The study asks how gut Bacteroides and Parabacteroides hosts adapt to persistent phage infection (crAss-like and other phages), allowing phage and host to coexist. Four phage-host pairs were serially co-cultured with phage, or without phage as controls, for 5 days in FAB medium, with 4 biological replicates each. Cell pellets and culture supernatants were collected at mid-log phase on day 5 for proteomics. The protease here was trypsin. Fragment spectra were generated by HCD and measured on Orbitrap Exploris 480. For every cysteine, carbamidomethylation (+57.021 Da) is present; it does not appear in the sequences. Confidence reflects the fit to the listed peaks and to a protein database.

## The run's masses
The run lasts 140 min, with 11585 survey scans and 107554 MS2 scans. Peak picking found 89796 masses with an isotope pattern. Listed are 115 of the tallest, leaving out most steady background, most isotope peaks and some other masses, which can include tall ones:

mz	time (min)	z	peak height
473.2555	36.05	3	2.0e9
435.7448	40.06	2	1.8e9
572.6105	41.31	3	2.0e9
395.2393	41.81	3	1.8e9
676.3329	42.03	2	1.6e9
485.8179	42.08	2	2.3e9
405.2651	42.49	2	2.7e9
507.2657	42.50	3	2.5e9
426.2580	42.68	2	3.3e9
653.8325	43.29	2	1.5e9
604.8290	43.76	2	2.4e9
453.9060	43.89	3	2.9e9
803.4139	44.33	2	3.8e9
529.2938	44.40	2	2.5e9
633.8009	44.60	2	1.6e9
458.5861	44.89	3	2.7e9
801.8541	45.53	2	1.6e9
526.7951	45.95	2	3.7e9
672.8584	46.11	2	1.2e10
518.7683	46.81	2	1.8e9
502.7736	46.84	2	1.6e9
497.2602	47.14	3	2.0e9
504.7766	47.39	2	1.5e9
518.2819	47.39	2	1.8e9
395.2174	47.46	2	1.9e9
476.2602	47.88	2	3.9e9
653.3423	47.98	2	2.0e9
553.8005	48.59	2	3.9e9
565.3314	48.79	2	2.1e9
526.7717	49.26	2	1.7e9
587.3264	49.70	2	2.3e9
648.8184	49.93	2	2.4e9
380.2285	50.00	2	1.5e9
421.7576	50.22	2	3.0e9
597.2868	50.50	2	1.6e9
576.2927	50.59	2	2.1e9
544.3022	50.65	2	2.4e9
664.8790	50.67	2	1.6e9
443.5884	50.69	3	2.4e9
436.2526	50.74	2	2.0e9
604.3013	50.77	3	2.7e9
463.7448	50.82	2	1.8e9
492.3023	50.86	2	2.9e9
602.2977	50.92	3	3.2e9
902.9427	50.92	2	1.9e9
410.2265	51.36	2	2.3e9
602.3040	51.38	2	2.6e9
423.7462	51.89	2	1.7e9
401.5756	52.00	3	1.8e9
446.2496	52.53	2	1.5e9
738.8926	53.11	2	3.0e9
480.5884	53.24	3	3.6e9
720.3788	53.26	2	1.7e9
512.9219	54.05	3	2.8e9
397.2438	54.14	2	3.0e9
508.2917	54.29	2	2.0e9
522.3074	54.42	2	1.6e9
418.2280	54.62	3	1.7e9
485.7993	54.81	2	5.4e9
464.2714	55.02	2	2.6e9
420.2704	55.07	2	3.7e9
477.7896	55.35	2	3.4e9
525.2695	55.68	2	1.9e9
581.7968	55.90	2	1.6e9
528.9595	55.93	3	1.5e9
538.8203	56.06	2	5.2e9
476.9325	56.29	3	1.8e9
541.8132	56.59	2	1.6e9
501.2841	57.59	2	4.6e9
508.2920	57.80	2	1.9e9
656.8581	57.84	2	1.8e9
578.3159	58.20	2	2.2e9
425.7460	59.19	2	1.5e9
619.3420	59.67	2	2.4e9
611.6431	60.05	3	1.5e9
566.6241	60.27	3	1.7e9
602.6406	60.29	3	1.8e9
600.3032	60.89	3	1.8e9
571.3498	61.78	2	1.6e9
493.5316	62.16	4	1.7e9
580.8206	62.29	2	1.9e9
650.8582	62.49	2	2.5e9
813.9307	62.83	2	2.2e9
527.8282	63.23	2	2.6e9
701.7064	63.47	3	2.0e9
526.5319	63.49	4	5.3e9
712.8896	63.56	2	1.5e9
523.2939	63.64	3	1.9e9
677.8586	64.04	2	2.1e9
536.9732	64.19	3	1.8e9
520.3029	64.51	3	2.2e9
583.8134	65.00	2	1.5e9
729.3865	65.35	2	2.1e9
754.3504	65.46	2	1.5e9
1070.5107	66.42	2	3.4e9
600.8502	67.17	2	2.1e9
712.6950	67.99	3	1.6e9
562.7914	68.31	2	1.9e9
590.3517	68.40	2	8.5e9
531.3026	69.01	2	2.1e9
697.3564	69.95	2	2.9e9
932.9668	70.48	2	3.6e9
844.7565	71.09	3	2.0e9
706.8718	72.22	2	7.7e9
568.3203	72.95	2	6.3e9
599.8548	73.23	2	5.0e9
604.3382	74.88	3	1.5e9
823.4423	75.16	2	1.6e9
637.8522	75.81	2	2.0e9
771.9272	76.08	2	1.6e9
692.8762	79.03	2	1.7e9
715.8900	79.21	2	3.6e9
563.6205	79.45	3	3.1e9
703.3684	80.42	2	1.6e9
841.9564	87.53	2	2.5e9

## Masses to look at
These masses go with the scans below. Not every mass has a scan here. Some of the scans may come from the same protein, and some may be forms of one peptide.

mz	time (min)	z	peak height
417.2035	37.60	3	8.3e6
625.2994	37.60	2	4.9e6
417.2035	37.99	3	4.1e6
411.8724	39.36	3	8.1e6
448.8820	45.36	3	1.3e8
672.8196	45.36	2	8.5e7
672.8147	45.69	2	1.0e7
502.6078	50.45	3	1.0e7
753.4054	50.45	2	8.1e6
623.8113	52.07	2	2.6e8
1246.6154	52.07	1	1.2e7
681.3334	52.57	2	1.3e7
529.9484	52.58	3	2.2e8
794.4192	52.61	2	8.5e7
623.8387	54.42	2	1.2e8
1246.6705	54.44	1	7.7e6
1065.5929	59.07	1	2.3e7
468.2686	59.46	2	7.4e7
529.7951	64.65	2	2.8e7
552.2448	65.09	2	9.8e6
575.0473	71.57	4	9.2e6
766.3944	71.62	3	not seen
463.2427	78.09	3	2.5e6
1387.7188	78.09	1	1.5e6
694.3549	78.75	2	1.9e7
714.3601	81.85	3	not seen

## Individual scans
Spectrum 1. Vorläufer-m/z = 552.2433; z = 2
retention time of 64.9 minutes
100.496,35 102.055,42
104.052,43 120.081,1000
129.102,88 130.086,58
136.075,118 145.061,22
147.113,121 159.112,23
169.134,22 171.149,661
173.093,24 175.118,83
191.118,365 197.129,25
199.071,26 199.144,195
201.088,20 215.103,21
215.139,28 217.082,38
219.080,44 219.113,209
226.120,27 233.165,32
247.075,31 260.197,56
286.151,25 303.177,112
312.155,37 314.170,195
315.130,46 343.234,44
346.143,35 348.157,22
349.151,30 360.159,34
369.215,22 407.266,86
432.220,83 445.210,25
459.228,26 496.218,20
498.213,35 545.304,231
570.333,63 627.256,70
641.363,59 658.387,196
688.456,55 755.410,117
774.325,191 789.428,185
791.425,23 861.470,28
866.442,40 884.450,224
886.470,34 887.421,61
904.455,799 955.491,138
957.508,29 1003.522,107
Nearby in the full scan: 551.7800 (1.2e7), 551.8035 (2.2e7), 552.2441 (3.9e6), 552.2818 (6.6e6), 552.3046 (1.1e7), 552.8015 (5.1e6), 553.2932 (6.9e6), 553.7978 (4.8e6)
Best candidate: DTIFEYCR
Conf.: confident
Peak labels: 102.055 imm(E) | 120.081 imm(F) | 136.075 imm(Y) | 175.118 y1 | 199.071 b2-H2O | 217.082 b2 | 312.155 b3-H2O | 459.228 b4-H2O | 498.213 y3 | 627.256 y4 | 774.325 y5
Likely also present: FAENAYFIK/2 at m/z 551.78, with 147.113 y1 | 219.113 b2 | 260.197 y2 | 348.157 b3 | 407.266 y3 | 570.333 y4 | 641.363 y5 | 755.410 y6 | 884.450 y7 | 955.491 y8

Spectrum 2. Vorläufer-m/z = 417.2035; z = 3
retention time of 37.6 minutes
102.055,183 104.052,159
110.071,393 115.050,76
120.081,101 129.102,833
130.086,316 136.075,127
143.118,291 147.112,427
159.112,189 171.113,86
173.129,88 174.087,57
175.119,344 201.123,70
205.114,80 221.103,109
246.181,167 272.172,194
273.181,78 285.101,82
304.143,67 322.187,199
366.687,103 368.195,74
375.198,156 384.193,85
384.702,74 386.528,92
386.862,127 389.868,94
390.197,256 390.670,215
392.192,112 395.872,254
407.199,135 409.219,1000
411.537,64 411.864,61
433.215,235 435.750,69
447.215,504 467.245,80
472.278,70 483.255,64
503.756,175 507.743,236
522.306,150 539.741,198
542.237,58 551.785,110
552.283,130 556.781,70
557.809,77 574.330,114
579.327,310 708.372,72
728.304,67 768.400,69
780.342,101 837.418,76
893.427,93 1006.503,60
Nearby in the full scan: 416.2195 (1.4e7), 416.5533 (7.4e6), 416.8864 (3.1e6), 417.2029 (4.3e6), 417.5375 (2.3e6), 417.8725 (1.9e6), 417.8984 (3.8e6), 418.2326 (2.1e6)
Best candidate: M[+15.9949]HKEEGLSFR
Conf.: confident
Peak labels: 102.055 imm(E) | 104.052 imm(M) | 110.071 imm(H) | 120.081 imm(F) | 175.119 y1 | 205.114 y3++ | 221.103 b2-CH4SO | 285.101 b2 | 322.187 y2 | 368.195 y9+++ | 392.192 y3-NH3 | 395.872 precursor-CH4SO+++ | 409.219 y3 | 483.255 y8++ | 522.306 y4 | 542.237 b4 | 551.785 y9++ | 552.283 y9++ isotope | 579.327 y5 | 708.372 y6 | 728.304 b6 | 837.418 y7

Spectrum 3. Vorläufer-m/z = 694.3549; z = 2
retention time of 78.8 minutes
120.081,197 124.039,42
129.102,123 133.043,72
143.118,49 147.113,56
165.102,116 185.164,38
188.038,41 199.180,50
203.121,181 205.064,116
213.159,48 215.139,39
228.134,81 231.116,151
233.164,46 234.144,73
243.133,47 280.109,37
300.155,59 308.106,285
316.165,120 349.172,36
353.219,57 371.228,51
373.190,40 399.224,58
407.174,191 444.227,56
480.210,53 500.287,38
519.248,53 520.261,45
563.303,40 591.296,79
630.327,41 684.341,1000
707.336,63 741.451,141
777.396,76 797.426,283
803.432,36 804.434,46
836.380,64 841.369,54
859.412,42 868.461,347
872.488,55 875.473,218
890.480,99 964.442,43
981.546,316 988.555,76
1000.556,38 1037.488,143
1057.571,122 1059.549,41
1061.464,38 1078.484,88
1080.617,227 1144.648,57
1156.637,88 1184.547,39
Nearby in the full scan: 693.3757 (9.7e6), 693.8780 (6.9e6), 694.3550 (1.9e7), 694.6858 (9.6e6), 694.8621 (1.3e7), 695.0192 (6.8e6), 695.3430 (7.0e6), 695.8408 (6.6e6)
Best candidate: FCVLALPGGNSPR
Conf.: probable
Peak labels: 120.081 imm(F) | 133.043 imm(C(cam)) | 185.164 internal VL-CO | 213.159 internal VL | 280.109 a2 | 308.106 b2 | 373.190 internal CVL | 407.174 b3 | 444.227 internal CVLA | 520.261 b4 | 563.303 a5 | 591.296 b5 | 684.341 y7 | 797.426 y8 | 868.461 y9 | 981.546 y10 | 1080.617 y11

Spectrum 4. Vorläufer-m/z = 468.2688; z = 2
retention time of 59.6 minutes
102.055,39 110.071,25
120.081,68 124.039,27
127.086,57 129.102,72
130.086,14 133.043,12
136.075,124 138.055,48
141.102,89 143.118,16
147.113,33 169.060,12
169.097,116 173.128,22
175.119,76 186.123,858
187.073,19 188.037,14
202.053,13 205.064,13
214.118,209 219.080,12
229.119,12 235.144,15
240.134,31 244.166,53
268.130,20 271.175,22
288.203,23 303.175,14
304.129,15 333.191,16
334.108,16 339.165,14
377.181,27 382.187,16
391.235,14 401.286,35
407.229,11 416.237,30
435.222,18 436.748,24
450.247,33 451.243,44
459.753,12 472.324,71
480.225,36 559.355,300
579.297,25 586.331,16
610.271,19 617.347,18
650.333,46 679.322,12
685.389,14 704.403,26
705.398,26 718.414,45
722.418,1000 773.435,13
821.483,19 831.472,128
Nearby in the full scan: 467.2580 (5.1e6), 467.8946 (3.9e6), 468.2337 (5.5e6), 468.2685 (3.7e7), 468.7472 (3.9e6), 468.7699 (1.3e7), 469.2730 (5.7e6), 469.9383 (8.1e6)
Best candidate: NVYSALIR
Conf.: confident
Peak labels: 136.075 imm(Y) | 175.119 y1 | 186.123 a2 | 214.118 b2 | 271.175 y2-NH3 | 288.203 y2 | 377.181 b3 | 401.286 y3 | 435.222 internal YSAL | 459.753 precursor-NH3++ | 472.324 y4 | 559.355 y5 | 704.403 y6-H2O | 705.398 y6-NH3 | 722.418 y6 | 821.483 y7

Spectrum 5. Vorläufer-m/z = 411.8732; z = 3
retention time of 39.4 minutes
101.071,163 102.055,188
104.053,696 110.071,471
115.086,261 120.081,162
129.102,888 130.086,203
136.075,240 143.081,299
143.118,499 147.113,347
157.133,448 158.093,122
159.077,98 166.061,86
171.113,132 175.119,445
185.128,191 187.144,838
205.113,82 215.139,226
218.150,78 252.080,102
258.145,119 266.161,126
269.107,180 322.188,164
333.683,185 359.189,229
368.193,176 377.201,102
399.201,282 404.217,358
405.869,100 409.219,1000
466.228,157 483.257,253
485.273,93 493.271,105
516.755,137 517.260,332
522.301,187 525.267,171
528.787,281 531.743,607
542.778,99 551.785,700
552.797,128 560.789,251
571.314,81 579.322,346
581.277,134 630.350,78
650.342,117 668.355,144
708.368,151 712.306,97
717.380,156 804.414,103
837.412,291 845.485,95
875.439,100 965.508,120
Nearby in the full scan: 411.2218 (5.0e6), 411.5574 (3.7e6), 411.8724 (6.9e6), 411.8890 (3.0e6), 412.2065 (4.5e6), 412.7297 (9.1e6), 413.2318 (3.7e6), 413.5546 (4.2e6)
Relative to scan 2, the neutral mass is about 15.99 Da lighter. Shared peaks include scan 2's y3++, y4, y5, y6, y7, y8++, y9++ and y9+++. Moved by the same mass: scan 2's b2 to 269.107, b6 to 712.306.
Best candidate: MHKEEGLSFR
Conf.: confident
Peak labels: 102.055 imm(E) | 104.053 imm(M) | 110.071 imm(H) | 120.081 imm(F) | 158.093 y1-NH3 | 175.119 y1 | 205.113 y3++ | 258.145 internal GLS | 269.107 b2 | 322.188 y2 | 368.193 y9+++ | 405.869 precursor-H2O+++ | 409.219 y3 | 483.257 y8++ | 522.301 y4 | 542.778 y9-H2O++ | 551.785 y9++ | 579.322 y5 | 708.368 y6 | 712.306 b6 | 837.412 y7 | 965.508 y8

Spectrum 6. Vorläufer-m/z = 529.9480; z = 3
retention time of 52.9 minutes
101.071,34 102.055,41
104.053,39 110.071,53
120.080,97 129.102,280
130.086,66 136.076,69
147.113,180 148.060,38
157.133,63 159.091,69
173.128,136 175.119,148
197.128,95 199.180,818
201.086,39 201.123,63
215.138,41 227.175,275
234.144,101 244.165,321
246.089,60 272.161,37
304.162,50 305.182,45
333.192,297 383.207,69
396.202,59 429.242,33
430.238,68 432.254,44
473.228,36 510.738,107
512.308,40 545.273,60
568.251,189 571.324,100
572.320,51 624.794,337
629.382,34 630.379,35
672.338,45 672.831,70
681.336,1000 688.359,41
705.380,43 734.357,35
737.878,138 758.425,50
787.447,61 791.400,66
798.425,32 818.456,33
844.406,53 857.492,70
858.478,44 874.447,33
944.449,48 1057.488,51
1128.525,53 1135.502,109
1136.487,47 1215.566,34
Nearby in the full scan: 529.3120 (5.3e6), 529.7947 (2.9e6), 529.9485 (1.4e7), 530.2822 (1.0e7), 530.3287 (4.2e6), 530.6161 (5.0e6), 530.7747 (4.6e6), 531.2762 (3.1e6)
Best candidate: LILLDNDSRNEASK
Conf.: confident
Peak labels: 102.055 imm(E) | 129.102 y1-H2O | 130.086 y1-NH3 | 147.113 y1 | 199.180 a2 | 201.086 internal EA | 227.175 b2 | 234.144 y2 | 305.182 y3 | 396.202 y7++ | 510.738 y9++ | 568.251 y10++ | 624.794 y11++ | 681.336 y12++ | 737.878 y13++ | 791.400 y7 | 1135.502 y10

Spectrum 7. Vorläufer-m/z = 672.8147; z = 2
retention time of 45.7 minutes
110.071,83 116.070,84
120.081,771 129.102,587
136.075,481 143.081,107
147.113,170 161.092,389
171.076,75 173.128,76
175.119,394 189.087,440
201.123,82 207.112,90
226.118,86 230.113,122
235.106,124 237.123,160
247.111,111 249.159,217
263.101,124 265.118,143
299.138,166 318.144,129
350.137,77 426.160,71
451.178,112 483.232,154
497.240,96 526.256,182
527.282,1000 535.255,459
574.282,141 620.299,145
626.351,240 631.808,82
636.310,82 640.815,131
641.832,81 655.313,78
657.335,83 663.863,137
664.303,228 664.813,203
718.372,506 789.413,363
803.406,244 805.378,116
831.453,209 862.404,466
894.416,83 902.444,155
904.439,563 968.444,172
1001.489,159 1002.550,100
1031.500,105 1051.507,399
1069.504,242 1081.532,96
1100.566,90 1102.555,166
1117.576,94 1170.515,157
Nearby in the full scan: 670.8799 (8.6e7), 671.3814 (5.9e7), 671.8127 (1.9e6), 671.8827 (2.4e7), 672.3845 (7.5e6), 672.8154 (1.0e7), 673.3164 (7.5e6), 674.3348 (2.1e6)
Best candidate: YYRPENAFER
Conf.: probable
Peak labels: 120.081 imm(F) | 136.075 imm(Y) | 175.119 y1 | 299.138 a2 | 483.232 b3 | 636.310 y5 | 664.303 precursor-NH3++ | 862.404 y7 | 894.416 b7 | 1001.489 y8-NH3 | 1170.515 b9

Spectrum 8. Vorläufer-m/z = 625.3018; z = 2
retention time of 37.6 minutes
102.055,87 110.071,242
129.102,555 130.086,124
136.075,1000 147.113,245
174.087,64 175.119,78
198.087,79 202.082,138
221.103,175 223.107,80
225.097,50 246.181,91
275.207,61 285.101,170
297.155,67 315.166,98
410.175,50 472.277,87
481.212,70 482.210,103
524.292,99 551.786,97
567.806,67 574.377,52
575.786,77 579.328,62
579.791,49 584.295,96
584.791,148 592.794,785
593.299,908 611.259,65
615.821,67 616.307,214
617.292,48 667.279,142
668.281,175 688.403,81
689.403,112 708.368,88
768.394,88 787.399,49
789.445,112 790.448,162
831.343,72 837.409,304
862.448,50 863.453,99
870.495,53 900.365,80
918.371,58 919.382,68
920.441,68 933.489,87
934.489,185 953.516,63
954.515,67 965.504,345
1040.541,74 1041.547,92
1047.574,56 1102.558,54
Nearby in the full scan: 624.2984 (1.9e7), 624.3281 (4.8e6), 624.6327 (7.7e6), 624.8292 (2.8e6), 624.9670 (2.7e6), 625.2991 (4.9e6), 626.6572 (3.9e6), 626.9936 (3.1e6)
Same neutral mass as scan 2, in a different charge state and at about the same time. Shared peaks include scan 2's b2, y1, y5, y6, y7 and y9++.
Best candidate: M[+15.9949]HKEEGLSFR
Conf.: confident
Peak labels: 102.055 imm(E) | 110.071 imm(H) | 175.119 y1 | 221.103 b2-CH4SO | 285.101 b2 | 551.786 y9++ | 579.328 y5 | 593.299 precursor-CH4SO++ | 708.368 y6 | 837.409 y7 | 965.504 y8 | 1102.558 y9

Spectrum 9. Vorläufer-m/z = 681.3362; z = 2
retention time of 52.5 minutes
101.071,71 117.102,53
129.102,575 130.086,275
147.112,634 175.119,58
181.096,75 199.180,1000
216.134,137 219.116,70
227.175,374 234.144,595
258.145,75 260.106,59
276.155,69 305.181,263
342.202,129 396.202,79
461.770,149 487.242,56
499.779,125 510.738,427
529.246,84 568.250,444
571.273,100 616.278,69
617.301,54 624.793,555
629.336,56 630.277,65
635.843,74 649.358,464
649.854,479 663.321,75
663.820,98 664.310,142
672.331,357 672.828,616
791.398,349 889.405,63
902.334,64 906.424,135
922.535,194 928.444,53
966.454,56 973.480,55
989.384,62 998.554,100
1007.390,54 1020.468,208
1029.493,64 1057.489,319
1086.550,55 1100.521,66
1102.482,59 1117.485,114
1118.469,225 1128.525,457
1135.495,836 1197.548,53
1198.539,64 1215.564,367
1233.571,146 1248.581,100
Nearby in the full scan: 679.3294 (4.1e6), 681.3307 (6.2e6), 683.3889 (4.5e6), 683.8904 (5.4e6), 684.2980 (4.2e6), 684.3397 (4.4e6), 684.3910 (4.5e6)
Compared with scan 6, the neutral mass is about 226.16 Da lighter. The two peak together, so the shorter may have broken off the longer in the ion source. Recurring here: scan 6's y2, y3, y7, y7++, y9++, y10, y10++ and y11++.
Best candidate: LLDNDSRNEASK
Conf.: confident
Peak labels: 129.102 y1-H2O | 130.086 y1-NH3 | 147.112 y1 | 199.180 a2 | 216.134 y2-H2O | 227.175 b2 | 234.144 y2 | 305.181 y3 | 342.202 b3 | 396.202 y7++ | 510.738 y9++ | 529.246 b9++ | 568.250 y10++ | 571.273 b5 | 616.278 y11-NH3++ | 624.793 y11++ | 672.331 precursor-H2O++ | 672.828 precursor-NH3++ | 791.398 y7 | 889.405 y8-NH3 | 906.424 y8 | 928.444 b8 | 1020.468 y9 | 1029.493 a9 | 1057.489 b9 | 1117.485 y10-H2O | 1118.469 y10-NH3 | 1128.525 b10 | 1135.495 y10 | 1197.548 b11-H2O | 1198.539 b11-NH3 | 1215.564 b11 | 1248.581 y11

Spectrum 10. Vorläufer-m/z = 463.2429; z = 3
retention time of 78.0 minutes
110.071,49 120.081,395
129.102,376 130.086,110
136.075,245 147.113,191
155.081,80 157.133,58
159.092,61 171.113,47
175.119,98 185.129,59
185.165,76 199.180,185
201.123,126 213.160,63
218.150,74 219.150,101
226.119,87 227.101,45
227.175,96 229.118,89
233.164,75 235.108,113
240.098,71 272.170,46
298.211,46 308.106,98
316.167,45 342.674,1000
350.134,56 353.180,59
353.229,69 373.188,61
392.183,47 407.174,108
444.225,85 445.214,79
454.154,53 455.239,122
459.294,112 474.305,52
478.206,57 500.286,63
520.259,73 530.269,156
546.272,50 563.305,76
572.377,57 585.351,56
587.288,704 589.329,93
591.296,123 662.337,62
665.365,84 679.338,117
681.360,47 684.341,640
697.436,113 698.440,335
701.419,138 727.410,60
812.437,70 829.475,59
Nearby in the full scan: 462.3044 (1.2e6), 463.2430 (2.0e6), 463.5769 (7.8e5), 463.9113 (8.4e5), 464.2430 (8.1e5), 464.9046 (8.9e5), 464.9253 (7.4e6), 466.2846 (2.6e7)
The same neutral mass as scan 3, at another charge. Recurring here: that scan's b2, b3, b4, b5 and y7.
Best candidate: FCVLALPGGNSPR
Conf.: confident
Peak labels: 120.081 imm(F) | 155.081 internal PG | 157.133 internal LA-CO | 175.119 y1 | 185.129 internal LA | 185.165 internal VL-CO | 213.160 internal VL | 272.170 y2 | 298.211 internal LAL | 308.106 b2 | 342.674 y7++ | 373.188 internal CVL | 407.174 b3 | 444.225 internal CVLA | 455.239 y4-H2O | 520.259 b4 | 530.269 y5 | 587.288 y6 | 591.296 b5 | 684.341 y7

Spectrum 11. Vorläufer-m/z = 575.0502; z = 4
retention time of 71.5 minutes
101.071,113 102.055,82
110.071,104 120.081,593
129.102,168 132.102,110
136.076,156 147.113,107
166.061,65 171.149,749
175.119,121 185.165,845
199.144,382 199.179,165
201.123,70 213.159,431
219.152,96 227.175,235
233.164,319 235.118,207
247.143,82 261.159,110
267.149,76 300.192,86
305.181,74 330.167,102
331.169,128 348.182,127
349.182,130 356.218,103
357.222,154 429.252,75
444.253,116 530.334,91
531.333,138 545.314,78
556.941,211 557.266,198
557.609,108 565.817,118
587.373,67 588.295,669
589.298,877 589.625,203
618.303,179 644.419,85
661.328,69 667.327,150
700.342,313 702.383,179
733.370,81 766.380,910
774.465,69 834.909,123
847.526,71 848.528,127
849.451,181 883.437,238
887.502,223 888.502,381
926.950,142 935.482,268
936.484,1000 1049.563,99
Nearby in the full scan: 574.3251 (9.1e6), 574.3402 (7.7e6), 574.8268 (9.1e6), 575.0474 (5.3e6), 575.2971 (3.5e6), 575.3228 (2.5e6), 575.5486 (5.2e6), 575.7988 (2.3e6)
Best candidate: VVVFSPHPDDDVISMGGTIRR
Conf.: probable
Peak labels: 110.071 imm(H) | 120.081 imm(F) | 171.149 a2 | 175.119 y1 | 199.144 b2 | 300.192 internal VIS | 545.314 y10++ | 556.941 y15+++ | 589.298 y16+++ | 618.303 y17+++ | 667.327 y18+++ | 700.342 y19+++ | 733.370 y20+++ | 766.380 y14++ | 834.909 y15++ | 883.437 y16++ | 926.950 y17++

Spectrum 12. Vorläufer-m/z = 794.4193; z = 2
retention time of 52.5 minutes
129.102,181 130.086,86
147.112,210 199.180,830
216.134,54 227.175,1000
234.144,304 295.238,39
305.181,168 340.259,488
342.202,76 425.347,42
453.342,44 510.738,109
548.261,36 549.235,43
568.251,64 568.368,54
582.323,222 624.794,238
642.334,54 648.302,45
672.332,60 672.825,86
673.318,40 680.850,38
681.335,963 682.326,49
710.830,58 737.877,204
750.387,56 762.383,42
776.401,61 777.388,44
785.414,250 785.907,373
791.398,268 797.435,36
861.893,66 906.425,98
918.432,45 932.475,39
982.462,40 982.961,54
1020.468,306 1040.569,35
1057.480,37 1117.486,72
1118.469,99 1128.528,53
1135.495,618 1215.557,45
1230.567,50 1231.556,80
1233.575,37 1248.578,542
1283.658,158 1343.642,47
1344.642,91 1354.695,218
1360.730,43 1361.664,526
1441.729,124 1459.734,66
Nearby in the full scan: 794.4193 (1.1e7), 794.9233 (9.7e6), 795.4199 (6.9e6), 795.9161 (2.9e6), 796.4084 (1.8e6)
Same neutral mass as scan 6, at another charge and at about the same time. Recurring here: scan 6's y3, y7, y9++, y10, y10++, y11++, y12++ and y13++.
Best candidate: LILLDNDSRNEASK
Conf.: confident
Peak labels: 129.102 y1-H2O | 130.086 y1-NH3 | 147.112 y1 | 199.180 a2 | 216.134 y2-H2O | 227.175 b2 | 234.144 y2 | 305.181 y3 | 340.259 b3 | 342.202 internal LLD | 425.347 a4 | 453.342 b4 | 510.738 y9++ | 548.261 y5 | 568.251 y10++ | 568.368 b5 | 624.794 y11++ | 642.334 b11++ | 672.332 y12-H2O++ | 672.825 y12-NH3++ | 681.335 y12++ | 737.877 y13++ | 785.414 precursor-H2O++ | 785.907 precursor-NH3++ | 791.398 y7 | 797.435 b7 | 906.425 y8 | 1020.468 y9 | 1040.569 b9 | 1117.486 y10-H2O | 1118.469 y10-NH3 | 1135.495 y10 | 1230.567 y11-H2O | 1231.556 y11-NH3 | 1248.578 y11 | 1283.658 b11 | 1343.642 y12-H2O | 1344.642 y12-NH3 | 1354.695 b12 | 1361.664 y12 | 1441.729 b13

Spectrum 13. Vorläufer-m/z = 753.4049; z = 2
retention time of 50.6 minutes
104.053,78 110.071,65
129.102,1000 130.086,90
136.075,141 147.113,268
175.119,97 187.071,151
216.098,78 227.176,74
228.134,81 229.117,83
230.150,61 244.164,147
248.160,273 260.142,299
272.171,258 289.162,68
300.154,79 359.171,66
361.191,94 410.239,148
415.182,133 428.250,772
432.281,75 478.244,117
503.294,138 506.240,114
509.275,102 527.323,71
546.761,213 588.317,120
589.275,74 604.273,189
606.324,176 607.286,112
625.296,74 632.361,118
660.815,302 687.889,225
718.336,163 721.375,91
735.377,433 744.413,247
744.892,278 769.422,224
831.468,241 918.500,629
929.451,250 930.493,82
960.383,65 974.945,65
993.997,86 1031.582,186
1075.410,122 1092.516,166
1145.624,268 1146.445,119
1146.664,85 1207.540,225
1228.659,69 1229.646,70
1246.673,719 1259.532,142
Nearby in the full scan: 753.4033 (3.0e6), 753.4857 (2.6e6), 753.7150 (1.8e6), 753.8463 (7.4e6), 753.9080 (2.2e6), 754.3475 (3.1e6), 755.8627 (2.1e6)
Best candidate: MKTNLSSQITLNR
Conf.: confident
Peak labels: 104.053 imm(M) | 175.119 y1 | 260.142 b2 | 289.162 y2 | 361.191 b3 | 503.294 y4 | 588.317 b5 | 687.889 y12++ | 744.892 precursor-NH3++ | 831.468 y7 | 918.500 y8 | 1031.582 y9 | 1145.624 y10 | 1228.659 y11-H2O | 1229.646 y11-NH3 | 1246.673 y11
Likely also present: ADIDYCHAEALTK/2 at m/z 753.84, with 147.113 y1 | 187.071 b2 | 248.160 y2 | 300.154 b3 | 415.182 b4 | 432.281 y4 | 632.361 y6 | 769.422 y7 | 929.451 y8 | 1075.410 b9 | 1092.516 y9 | 1146.445 b10 | 1207.540 y10 | 1259.532 b11

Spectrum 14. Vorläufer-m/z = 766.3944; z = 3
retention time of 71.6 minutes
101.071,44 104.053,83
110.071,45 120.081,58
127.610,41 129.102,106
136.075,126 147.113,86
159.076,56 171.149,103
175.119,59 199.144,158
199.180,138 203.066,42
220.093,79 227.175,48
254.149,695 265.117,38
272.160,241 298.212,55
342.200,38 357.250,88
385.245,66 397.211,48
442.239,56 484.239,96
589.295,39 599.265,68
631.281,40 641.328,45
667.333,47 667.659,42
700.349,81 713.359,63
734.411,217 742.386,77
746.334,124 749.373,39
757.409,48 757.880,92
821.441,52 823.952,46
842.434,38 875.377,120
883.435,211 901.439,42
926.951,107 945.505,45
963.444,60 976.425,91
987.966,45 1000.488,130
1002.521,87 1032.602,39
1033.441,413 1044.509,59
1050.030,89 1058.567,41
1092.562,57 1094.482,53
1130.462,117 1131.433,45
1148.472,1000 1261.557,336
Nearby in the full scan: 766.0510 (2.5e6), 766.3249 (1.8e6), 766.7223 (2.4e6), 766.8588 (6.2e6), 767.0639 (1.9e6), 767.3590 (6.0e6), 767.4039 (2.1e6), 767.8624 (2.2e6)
The same neutral mass as scan 11, at another charge and at about the same time. Recurring here: that scan's b2, y1, y16++, y17++ and y19+++.
Best candidate: VVVFSPHPDDDVISMGGTIRR
Conf.: probable
Peak labels: 104.053 imm(M) | 110.071 imm(H) | 120.081 imm(F) | 171.149 a2 | 175.119 y1 | 199.144 b2 | 298.212 b3 | 700.349 y19+++ | 883.435 y16++ | 926.951 y17++ | 1000.488 y18++
Likely also present: GTLIDGTEFDSSYK/2 at m/z 766.86, with 147.113 y1 | 159.076 b2 | 272.160 b3 | 385.245 b4 | 484.239 y4 | 599.265 y5 | 746.334 y6 | 875.377 y7 | 976.425 y8 | 1033.441 y9 | 1148.472 y10 | 1261.557 y11

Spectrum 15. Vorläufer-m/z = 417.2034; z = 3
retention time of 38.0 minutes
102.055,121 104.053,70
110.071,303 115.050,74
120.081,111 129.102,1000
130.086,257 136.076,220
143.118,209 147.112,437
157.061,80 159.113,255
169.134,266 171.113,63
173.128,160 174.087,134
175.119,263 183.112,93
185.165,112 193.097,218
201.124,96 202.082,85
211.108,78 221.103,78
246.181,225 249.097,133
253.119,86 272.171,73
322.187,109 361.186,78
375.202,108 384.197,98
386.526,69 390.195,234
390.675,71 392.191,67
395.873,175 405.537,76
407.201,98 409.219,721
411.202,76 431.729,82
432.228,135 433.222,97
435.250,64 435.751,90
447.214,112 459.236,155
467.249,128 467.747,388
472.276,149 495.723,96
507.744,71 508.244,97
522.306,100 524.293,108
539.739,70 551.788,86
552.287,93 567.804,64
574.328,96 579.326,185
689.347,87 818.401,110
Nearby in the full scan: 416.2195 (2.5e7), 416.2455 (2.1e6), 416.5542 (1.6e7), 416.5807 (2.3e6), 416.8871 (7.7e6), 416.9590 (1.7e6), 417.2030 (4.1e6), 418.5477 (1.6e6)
Same precursor as scan 2 and at about the same time. Shared peaks include scan 2's y1, y2, y3, y4, y5 and y9++.
Best candidate: M[+15.9949]HKEEGLSFR
Conf.: confident
Peak labels: 102.055 imm(E) | 104.053 imm(M) | 110.071 imm(H) | 120.081 imm(F) | 175.119 y1 | 221.103 b2-CH4SO | 322.187 y2 | 392.191 y3-NH3 | 395.873 precursor-CH4SO+++ | 409.219 y3 | 411.202 precursor-H2O+++ | 522.306 y4 | 551.788 y9++ | 552.287 y9++ isotope | 579.326 y5

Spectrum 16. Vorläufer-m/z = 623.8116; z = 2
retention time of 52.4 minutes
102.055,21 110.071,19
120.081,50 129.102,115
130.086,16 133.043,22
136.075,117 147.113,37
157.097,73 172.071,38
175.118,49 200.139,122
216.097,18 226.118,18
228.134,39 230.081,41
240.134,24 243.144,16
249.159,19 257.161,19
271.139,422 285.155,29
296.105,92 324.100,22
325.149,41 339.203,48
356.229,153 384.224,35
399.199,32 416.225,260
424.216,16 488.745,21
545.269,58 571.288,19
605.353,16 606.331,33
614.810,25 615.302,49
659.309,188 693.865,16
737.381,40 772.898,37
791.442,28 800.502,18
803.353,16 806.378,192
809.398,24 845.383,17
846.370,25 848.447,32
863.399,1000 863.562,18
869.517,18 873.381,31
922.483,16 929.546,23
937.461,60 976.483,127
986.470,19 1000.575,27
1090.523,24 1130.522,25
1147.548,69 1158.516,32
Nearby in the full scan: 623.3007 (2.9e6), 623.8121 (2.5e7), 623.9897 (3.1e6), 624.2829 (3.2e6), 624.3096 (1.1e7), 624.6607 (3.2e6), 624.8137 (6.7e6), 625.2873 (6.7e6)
Best candidate: VGNIGFNEPGSR
Conf.: confident
Peak labels: 102.055 imm(E) | 120.081 imm(F) | 129.102 a2 | 157.097 b2 | 172.071 internal GN | 175.118 y1 | 200.139 internal NI-CO | 228.134 internal NI | 243.144 a3 | 271.139 b3 | 285.155 internal GNI | 356.229 a4 | 384.224 b4 | 399.199 y4-NH3 | 416.225 y4 | 424.216 b5-NH3 | 488.745 y9++ | 545.269 y5 | 571.288 b6-NH3 | 614.810 precursor-H2O++ | 615.302 precursor-NH3++ | 659.309 y6 | 806.378 y7 | 845.383 y8-H2O | 846.370 y8-NH3 | 863.399 y8 | 976.483 y9 | 1090.523 y10 | 1130.522 y11-NH3 | 1147.548 y11

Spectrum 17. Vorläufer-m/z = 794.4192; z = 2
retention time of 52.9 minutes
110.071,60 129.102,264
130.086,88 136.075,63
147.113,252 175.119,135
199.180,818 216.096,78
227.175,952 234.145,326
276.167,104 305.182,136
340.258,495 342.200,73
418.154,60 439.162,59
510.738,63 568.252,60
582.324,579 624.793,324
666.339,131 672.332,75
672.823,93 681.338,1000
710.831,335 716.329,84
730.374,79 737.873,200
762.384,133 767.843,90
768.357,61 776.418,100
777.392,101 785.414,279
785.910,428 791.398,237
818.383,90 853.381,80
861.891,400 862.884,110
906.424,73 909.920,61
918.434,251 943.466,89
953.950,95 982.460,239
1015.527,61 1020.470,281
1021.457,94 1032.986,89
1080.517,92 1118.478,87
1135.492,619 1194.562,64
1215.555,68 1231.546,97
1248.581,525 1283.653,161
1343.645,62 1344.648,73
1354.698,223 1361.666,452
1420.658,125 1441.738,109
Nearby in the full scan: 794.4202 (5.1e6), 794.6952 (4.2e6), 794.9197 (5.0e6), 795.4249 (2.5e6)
The same precursor as scan 12 and at about the same time. Shared peaks include scan 12's y9++, y10, y10++, y11, y11++, y12, y12++ and y13++.
Best candidate: LILLDNDSRNEASK
Conf.: confident
Peak labels: 129.102 y1-H2O | 130.086 y1-NH3 | 147.113 y1 | 199.180 a2 | 227.175 b2 | 234.145 y2 | 305.182 y3 | 340.258 b3 | 342.200 internal LLD | 510.738 y9++ | 568.252 y10++ | 624.793 y11++ | 672.332 y12-H2O++ | 672.823 y12-NH3++ | 681.338 y12++ | 737.873 y13++ | 785.414 precursor-H2O++ | 785.910 precursor-NH3++ | 791.398 y7 | 906.424 y8 | 1020.470 y9 | 1118.478 y10-NH3 | 1135.492 y10 | 1231.546 y11-NH3 | 1248.581 y11 | 1283.653 b11 | 1343.645 y12-H2O | 1344.648 y12-NH3 | 1354.698 b12 | 1361.666 y12 | 1441.738 b13

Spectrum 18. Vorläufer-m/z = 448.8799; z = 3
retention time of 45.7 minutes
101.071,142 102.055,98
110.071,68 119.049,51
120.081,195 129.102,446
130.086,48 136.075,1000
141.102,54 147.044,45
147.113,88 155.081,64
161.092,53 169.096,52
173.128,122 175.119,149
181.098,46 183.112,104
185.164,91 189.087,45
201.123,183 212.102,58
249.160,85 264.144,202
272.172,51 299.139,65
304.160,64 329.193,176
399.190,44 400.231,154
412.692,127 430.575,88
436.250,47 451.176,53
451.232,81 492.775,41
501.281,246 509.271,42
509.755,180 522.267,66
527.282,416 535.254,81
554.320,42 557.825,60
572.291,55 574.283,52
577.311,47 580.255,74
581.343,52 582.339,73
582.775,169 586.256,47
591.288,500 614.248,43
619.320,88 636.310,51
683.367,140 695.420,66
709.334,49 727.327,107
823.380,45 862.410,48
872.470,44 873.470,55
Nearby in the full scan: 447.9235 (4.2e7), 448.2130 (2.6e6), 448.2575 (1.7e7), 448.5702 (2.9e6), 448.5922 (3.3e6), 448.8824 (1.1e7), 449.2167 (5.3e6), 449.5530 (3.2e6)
The same neutral mass as scan 7, in a different charge state and at about the same time. Shared peaks include that scan's y1, y5 and y7.
Best candidate: YYRPENAFER
Conf.: confident
Peak labels: 102.055 imm(E) | 120.081 imm(F) | 136.075 imm(Y) | 175.119 y1 | 299.139 a2 | 304.160 y2 | 451.232 y3 | 509.755 y8++ | 522.267 y4 | 582.775 y9-NH3++ | 591.288 y9++ | 636.310 y5 | 709.334 b5 | 823.380 b6 | 862.410 y7

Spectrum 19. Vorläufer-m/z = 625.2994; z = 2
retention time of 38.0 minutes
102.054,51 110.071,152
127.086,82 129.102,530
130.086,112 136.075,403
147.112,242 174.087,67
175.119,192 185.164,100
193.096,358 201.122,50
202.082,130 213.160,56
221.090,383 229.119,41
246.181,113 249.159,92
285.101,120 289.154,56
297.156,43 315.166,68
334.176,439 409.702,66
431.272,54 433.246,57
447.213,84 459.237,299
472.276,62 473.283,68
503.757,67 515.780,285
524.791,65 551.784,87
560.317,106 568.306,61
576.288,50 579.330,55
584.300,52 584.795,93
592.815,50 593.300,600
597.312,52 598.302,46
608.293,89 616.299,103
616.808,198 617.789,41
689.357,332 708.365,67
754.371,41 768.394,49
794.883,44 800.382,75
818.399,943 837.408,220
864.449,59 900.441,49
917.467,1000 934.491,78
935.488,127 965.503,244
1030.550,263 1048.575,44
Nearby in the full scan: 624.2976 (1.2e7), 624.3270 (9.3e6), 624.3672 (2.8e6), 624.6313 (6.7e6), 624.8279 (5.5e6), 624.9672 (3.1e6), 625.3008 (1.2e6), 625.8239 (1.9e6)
The same neutral mass as scan 2, in a different charge state and at about the same time. Shared peaks include scan 2's b2, y1, y6, y7 and y9++.
Best candidate: M[+15.9949]HKEEGLSFR
Conf.: probable
Peak labels: 102.054 imm(E) | 110.071 imm(H) | 175.119 y1 | 285.101 b2 | 551.784 y9++ | 593.300 precursor-CH4SO++ | 616.299 precursor-H2O++ | 708.365 y6 | 837.408 y7 | 965.503 y8

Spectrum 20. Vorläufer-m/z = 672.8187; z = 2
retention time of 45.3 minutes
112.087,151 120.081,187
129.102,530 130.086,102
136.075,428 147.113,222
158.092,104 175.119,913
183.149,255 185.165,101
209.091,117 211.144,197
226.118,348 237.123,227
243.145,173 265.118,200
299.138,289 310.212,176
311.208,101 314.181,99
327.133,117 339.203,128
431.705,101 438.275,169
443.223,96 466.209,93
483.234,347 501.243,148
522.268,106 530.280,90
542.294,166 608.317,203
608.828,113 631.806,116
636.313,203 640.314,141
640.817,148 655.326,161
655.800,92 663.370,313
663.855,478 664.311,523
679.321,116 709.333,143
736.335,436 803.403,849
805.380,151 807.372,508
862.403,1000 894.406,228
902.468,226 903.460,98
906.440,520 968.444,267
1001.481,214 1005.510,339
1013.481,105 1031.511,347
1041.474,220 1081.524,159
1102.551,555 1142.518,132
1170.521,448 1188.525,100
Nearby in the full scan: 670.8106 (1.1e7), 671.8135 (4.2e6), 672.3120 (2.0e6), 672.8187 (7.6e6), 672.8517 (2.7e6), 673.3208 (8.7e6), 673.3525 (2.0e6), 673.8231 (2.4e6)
Same neutral mass as scan 18, in a different charge state and at about the same time. Shared peaks include that scan's b5, y1, y4, y5 and y7.
Best candidate: YYRPENAFER
Conf.: confident
Peak labels: 112.087 imm(R-NH3) | 120.081 imm(F) | 136.075 imm(Y) | 158.092 y1-NH3 | 175.119 y1 | 299.138 a2 | 327.133 b2 | 431.705 y7++ | 466.209 b3-NH3 | 483.234 b3 | 501.243 y8-NH3++ | 522.268 y4 | 636.313 y5 | 664.311 precursor-NH3++ | 709.333 b5 | 862.403 y7 | 894.406 b7 | 1001.481 y8-NH3 | 1013.481 a8 | 1041.474 b8 | 1142.518 a9 | 1170.521 b9
Likely also present: NKAEVPEGTFPR/2 at m/z 672.85, with 243.145 b2 | 314.181 b3 | 443.223 b4 | 542.294 b5 | 803.403 y7 | 902.468 y8 | 1031.511 y9 | 1102.551 y10

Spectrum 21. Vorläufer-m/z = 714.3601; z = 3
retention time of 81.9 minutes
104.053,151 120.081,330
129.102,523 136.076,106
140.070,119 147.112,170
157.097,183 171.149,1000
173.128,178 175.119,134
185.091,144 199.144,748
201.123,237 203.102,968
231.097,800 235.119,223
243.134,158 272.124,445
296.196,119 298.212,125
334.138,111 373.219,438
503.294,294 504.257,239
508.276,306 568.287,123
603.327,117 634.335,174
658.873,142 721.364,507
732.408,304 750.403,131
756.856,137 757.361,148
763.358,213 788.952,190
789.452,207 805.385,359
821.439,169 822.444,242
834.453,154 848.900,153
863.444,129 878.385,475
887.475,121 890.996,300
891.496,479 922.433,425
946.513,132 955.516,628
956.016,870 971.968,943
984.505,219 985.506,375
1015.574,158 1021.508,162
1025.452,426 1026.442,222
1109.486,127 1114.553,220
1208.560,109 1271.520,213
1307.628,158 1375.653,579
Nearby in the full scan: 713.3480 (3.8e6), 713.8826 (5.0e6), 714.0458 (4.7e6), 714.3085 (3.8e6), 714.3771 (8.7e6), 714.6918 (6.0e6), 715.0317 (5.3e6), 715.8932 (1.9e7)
Against scan 14, the neutral mass is about 156.10 Da lighter. The peaks in common include that scan's b2, b3 and y1. Shifted by that mass, divided by the ion's charge: that scan's y16++ to 805.385 (y15++ here), y17++ to 848.900 (y16++ here), y18++ to 922.433 (y17++ here).
Best candidate: VVVFSPHPDDDVISMGGTIR
Conf.: confident
Peak labels: 104.053 imm(M) | 120.081 imm(F) | 171.149 a2 | 175.119 y1 | 199.144 b2 | 298.212 b3 | 503.294 y5 | 634.335 y6 | 721.364 y7 | 756.856 y14++ | 757.361 y14++ isotope | 805.385 y15++ | 834.453 y8 | 848.900 y16++ | 922.433 y17++ | 971.968 y18++ | 1021.508 y19++ | 1208.560 b11 | 1307.628 b12 | 1375.653 y13
Likely also present: GVDMFDCVMPTR/2 at m/z 714.31, with 157.097 b2 | 272.124 b3 | 373.219 y3 | 504.257 y4 | 603.327 y5 | 763.358 y6 | 878.385 y7 | 1025.452 y8 | 1271.520 y10

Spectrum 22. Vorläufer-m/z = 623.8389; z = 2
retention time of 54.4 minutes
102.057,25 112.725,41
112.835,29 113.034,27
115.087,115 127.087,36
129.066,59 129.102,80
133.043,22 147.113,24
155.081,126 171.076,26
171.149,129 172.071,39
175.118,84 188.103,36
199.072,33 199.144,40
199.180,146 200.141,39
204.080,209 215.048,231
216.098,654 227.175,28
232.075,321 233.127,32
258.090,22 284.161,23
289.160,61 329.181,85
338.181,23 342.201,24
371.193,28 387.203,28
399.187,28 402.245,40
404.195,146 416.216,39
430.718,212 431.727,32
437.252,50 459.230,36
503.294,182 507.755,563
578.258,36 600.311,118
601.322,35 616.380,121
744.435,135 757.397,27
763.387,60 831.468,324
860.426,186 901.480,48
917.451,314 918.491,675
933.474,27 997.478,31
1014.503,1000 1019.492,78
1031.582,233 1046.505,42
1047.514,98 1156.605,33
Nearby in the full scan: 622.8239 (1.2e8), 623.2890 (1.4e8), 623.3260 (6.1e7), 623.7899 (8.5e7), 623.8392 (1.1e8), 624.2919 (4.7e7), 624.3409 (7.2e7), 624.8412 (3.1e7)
Against scan 13, the neutral mass is about 259.13 Da lighter. Recurring here: scan 13's y1, y2, y4, y7, y8 and y9. Moved by the same mass: scan 13's b5 to 329.181 (b3 here).
Best candidate: TNLSSQITLNR
Conf.: confident
Peak labels: 175.118 y1 | 188.103 a2 | 199.072 b2-NH3 | 216.098 b2 | 289.160 y2 | 329.181 b3 | 399.187 b4-NH3 | 402.245 y3 | 416.216 b4 | 503.294 y4 | 616.380 y5 | 744.435 y6 | 831.468 y7 | 901.480 y8-NH3 | 918.491 y8 | 1031.582 y9

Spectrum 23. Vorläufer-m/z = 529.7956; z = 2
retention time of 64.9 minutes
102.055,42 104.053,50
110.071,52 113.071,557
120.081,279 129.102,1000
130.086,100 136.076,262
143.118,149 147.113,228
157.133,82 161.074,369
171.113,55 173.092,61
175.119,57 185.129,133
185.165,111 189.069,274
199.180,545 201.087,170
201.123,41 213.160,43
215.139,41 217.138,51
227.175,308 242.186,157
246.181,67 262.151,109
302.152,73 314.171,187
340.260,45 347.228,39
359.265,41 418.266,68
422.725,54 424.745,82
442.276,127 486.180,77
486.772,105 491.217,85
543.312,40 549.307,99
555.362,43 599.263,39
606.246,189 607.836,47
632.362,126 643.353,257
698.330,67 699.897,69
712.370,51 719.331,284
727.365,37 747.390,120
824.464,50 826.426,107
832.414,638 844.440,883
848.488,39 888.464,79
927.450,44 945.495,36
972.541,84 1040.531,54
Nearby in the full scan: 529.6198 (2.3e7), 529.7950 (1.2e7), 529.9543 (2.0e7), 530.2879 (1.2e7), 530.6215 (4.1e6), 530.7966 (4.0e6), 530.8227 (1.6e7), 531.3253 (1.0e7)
Relative to scan 6, the neutral mass is about 529.25 Da lighter. Shared peaks include that scan's b2. Moved by the same mass: scan 6's y7 to 262.151 (y2 here), y10 to 606.246 (y5 here).
Best candidate: LILLDNDSR
Conf.: confident
Peak labels: 175.119 y1 | 199.180 a2 | 227.175 b2 | 262.151 y2 | 340.260 b3 | 491.217 y4 | 606.246 y5 | 719.331 y6 | 832.414 y7 | 945.495 y8

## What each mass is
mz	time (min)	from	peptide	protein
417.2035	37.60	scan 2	M[+15.9949]HKEEGLSFR	Glucosamine-6-phosphate deaminase (A0A3E4KU19)
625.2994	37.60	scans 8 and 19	M[+15.9949]HKEEGLSFR	Glucosamine-6-phosphate deaminase (A0A3E4KU19)
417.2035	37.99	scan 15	M[+15.9949]HKEEGLSFR	Glucosamine-6-phosphate deaminase (A0A3E4KU19)
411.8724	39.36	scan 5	MHKEEGLSFR	Glucosamine-6-phosphate deaminase (A0A3E4KU19)
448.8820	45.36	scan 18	YYRPENAFER	Glucosamine-6-phosphate deaminase (A0A3E4KU19)
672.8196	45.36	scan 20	YYRPENAFER	Glucosamine-6-phosphate deaminase (A0A3E4KU19)
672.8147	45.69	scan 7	YYRPENAFER	Glucosamine-6-phosphate deaminase (A0A3E4KU19)
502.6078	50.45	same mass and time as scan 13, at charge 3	MKTNLSSQITLNR	Glucosamine-6-phosphate deaminase (A0A3E4KU19)
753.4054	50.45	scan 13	MKTNLSSQITLNR	Glucosamine-6-phosphate deaminase (A0A3E4KU19)
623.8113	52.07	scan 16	VGNIGFNEPGSR	Glucosamine-6-phosphate deaminase (A0A3E4KU19)
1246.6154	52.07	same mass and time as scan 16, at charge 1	VGNIGFNEPGSR	Glucosamine-6-phosphate deaminase (A0A3E4KU19)
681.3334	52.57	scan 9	LLDNDSRNEASK	Glucosamine-6-phosphate deaminase (A0A3E4KU19)
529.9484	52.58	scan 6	LILLDNDSRNEASK	Glucosamine-6-phosphate deaminase (A0A3E4KU19)
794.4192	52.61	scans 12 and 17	LILLDNDSRNEASK	Glucosamine-6-phosphate deaminase (A0A3E4KU19)
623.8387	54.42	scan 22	TNLSSQITLNR	Glucosamine-6-phosphate deaminase (A0A3E4KU19)
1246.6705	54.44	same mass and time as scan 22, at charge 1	TNLSSQITLNR	Glucosamine-6-phosphate deaminase (A0A3E4KU19)
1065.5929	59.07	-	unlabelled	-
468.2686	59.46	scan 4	NVYSALIR	Glucosamine-6-phosphate deaminase (A0A3E4KU19)
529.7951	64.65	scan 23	LILLDNDSR	Glucosamine-6-phosphate deaminase (A0A3E4KU19)
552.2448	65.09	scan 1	DTIFEYCR	Glucosamine-6-phosphate deaminase (A0A3E4KU19)
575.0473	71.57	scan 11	VVVFSPHPDDDVISMGGTIRR	Glucosamine-6-phosphate deaminase (A0A3E4KU19)
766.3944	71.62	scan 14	VVVFSPHPDDDVISMGGTIRR	Glucosamine-6-phosphate deaminase (A0A3E4KU19)
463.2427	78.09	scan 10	FCVLALPGGNSPR	Glucosamine-6-phosphate deaminase (A0A3E4KU19)
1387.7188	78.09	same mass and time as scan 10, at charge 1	FCVLALPGGNSPR	Glucosamine-6-phosphate deaminase (A0A3E4KU19)
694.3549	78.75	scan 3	FCVLALPGGNSPR	Glucosamine-6-phosphate deaminase (A0A3E4KU19)
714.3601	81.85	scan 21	VVVFSPHPDDDVISMGGTIR	Glucosamine-6-phosphate deaminase (A0A3E4KU19)

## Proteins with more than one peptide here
- Scans 1, 2, 3, 4, 5, 6, 7, 8, 9, 10, 11, 12, 13, 14, 15, 16, 17, 18, 19, 20, 21, 22 and 23: 13 peptides of Glucosamine-6-phosphate deaminase (DWZ95_07030, A0A3E4KU19, Bacteroides intestinalis). These scans cover residues 1-13, 18-27, 68-98, 148-155, 177-188, 195-208 and 380-400 of its 663 residues.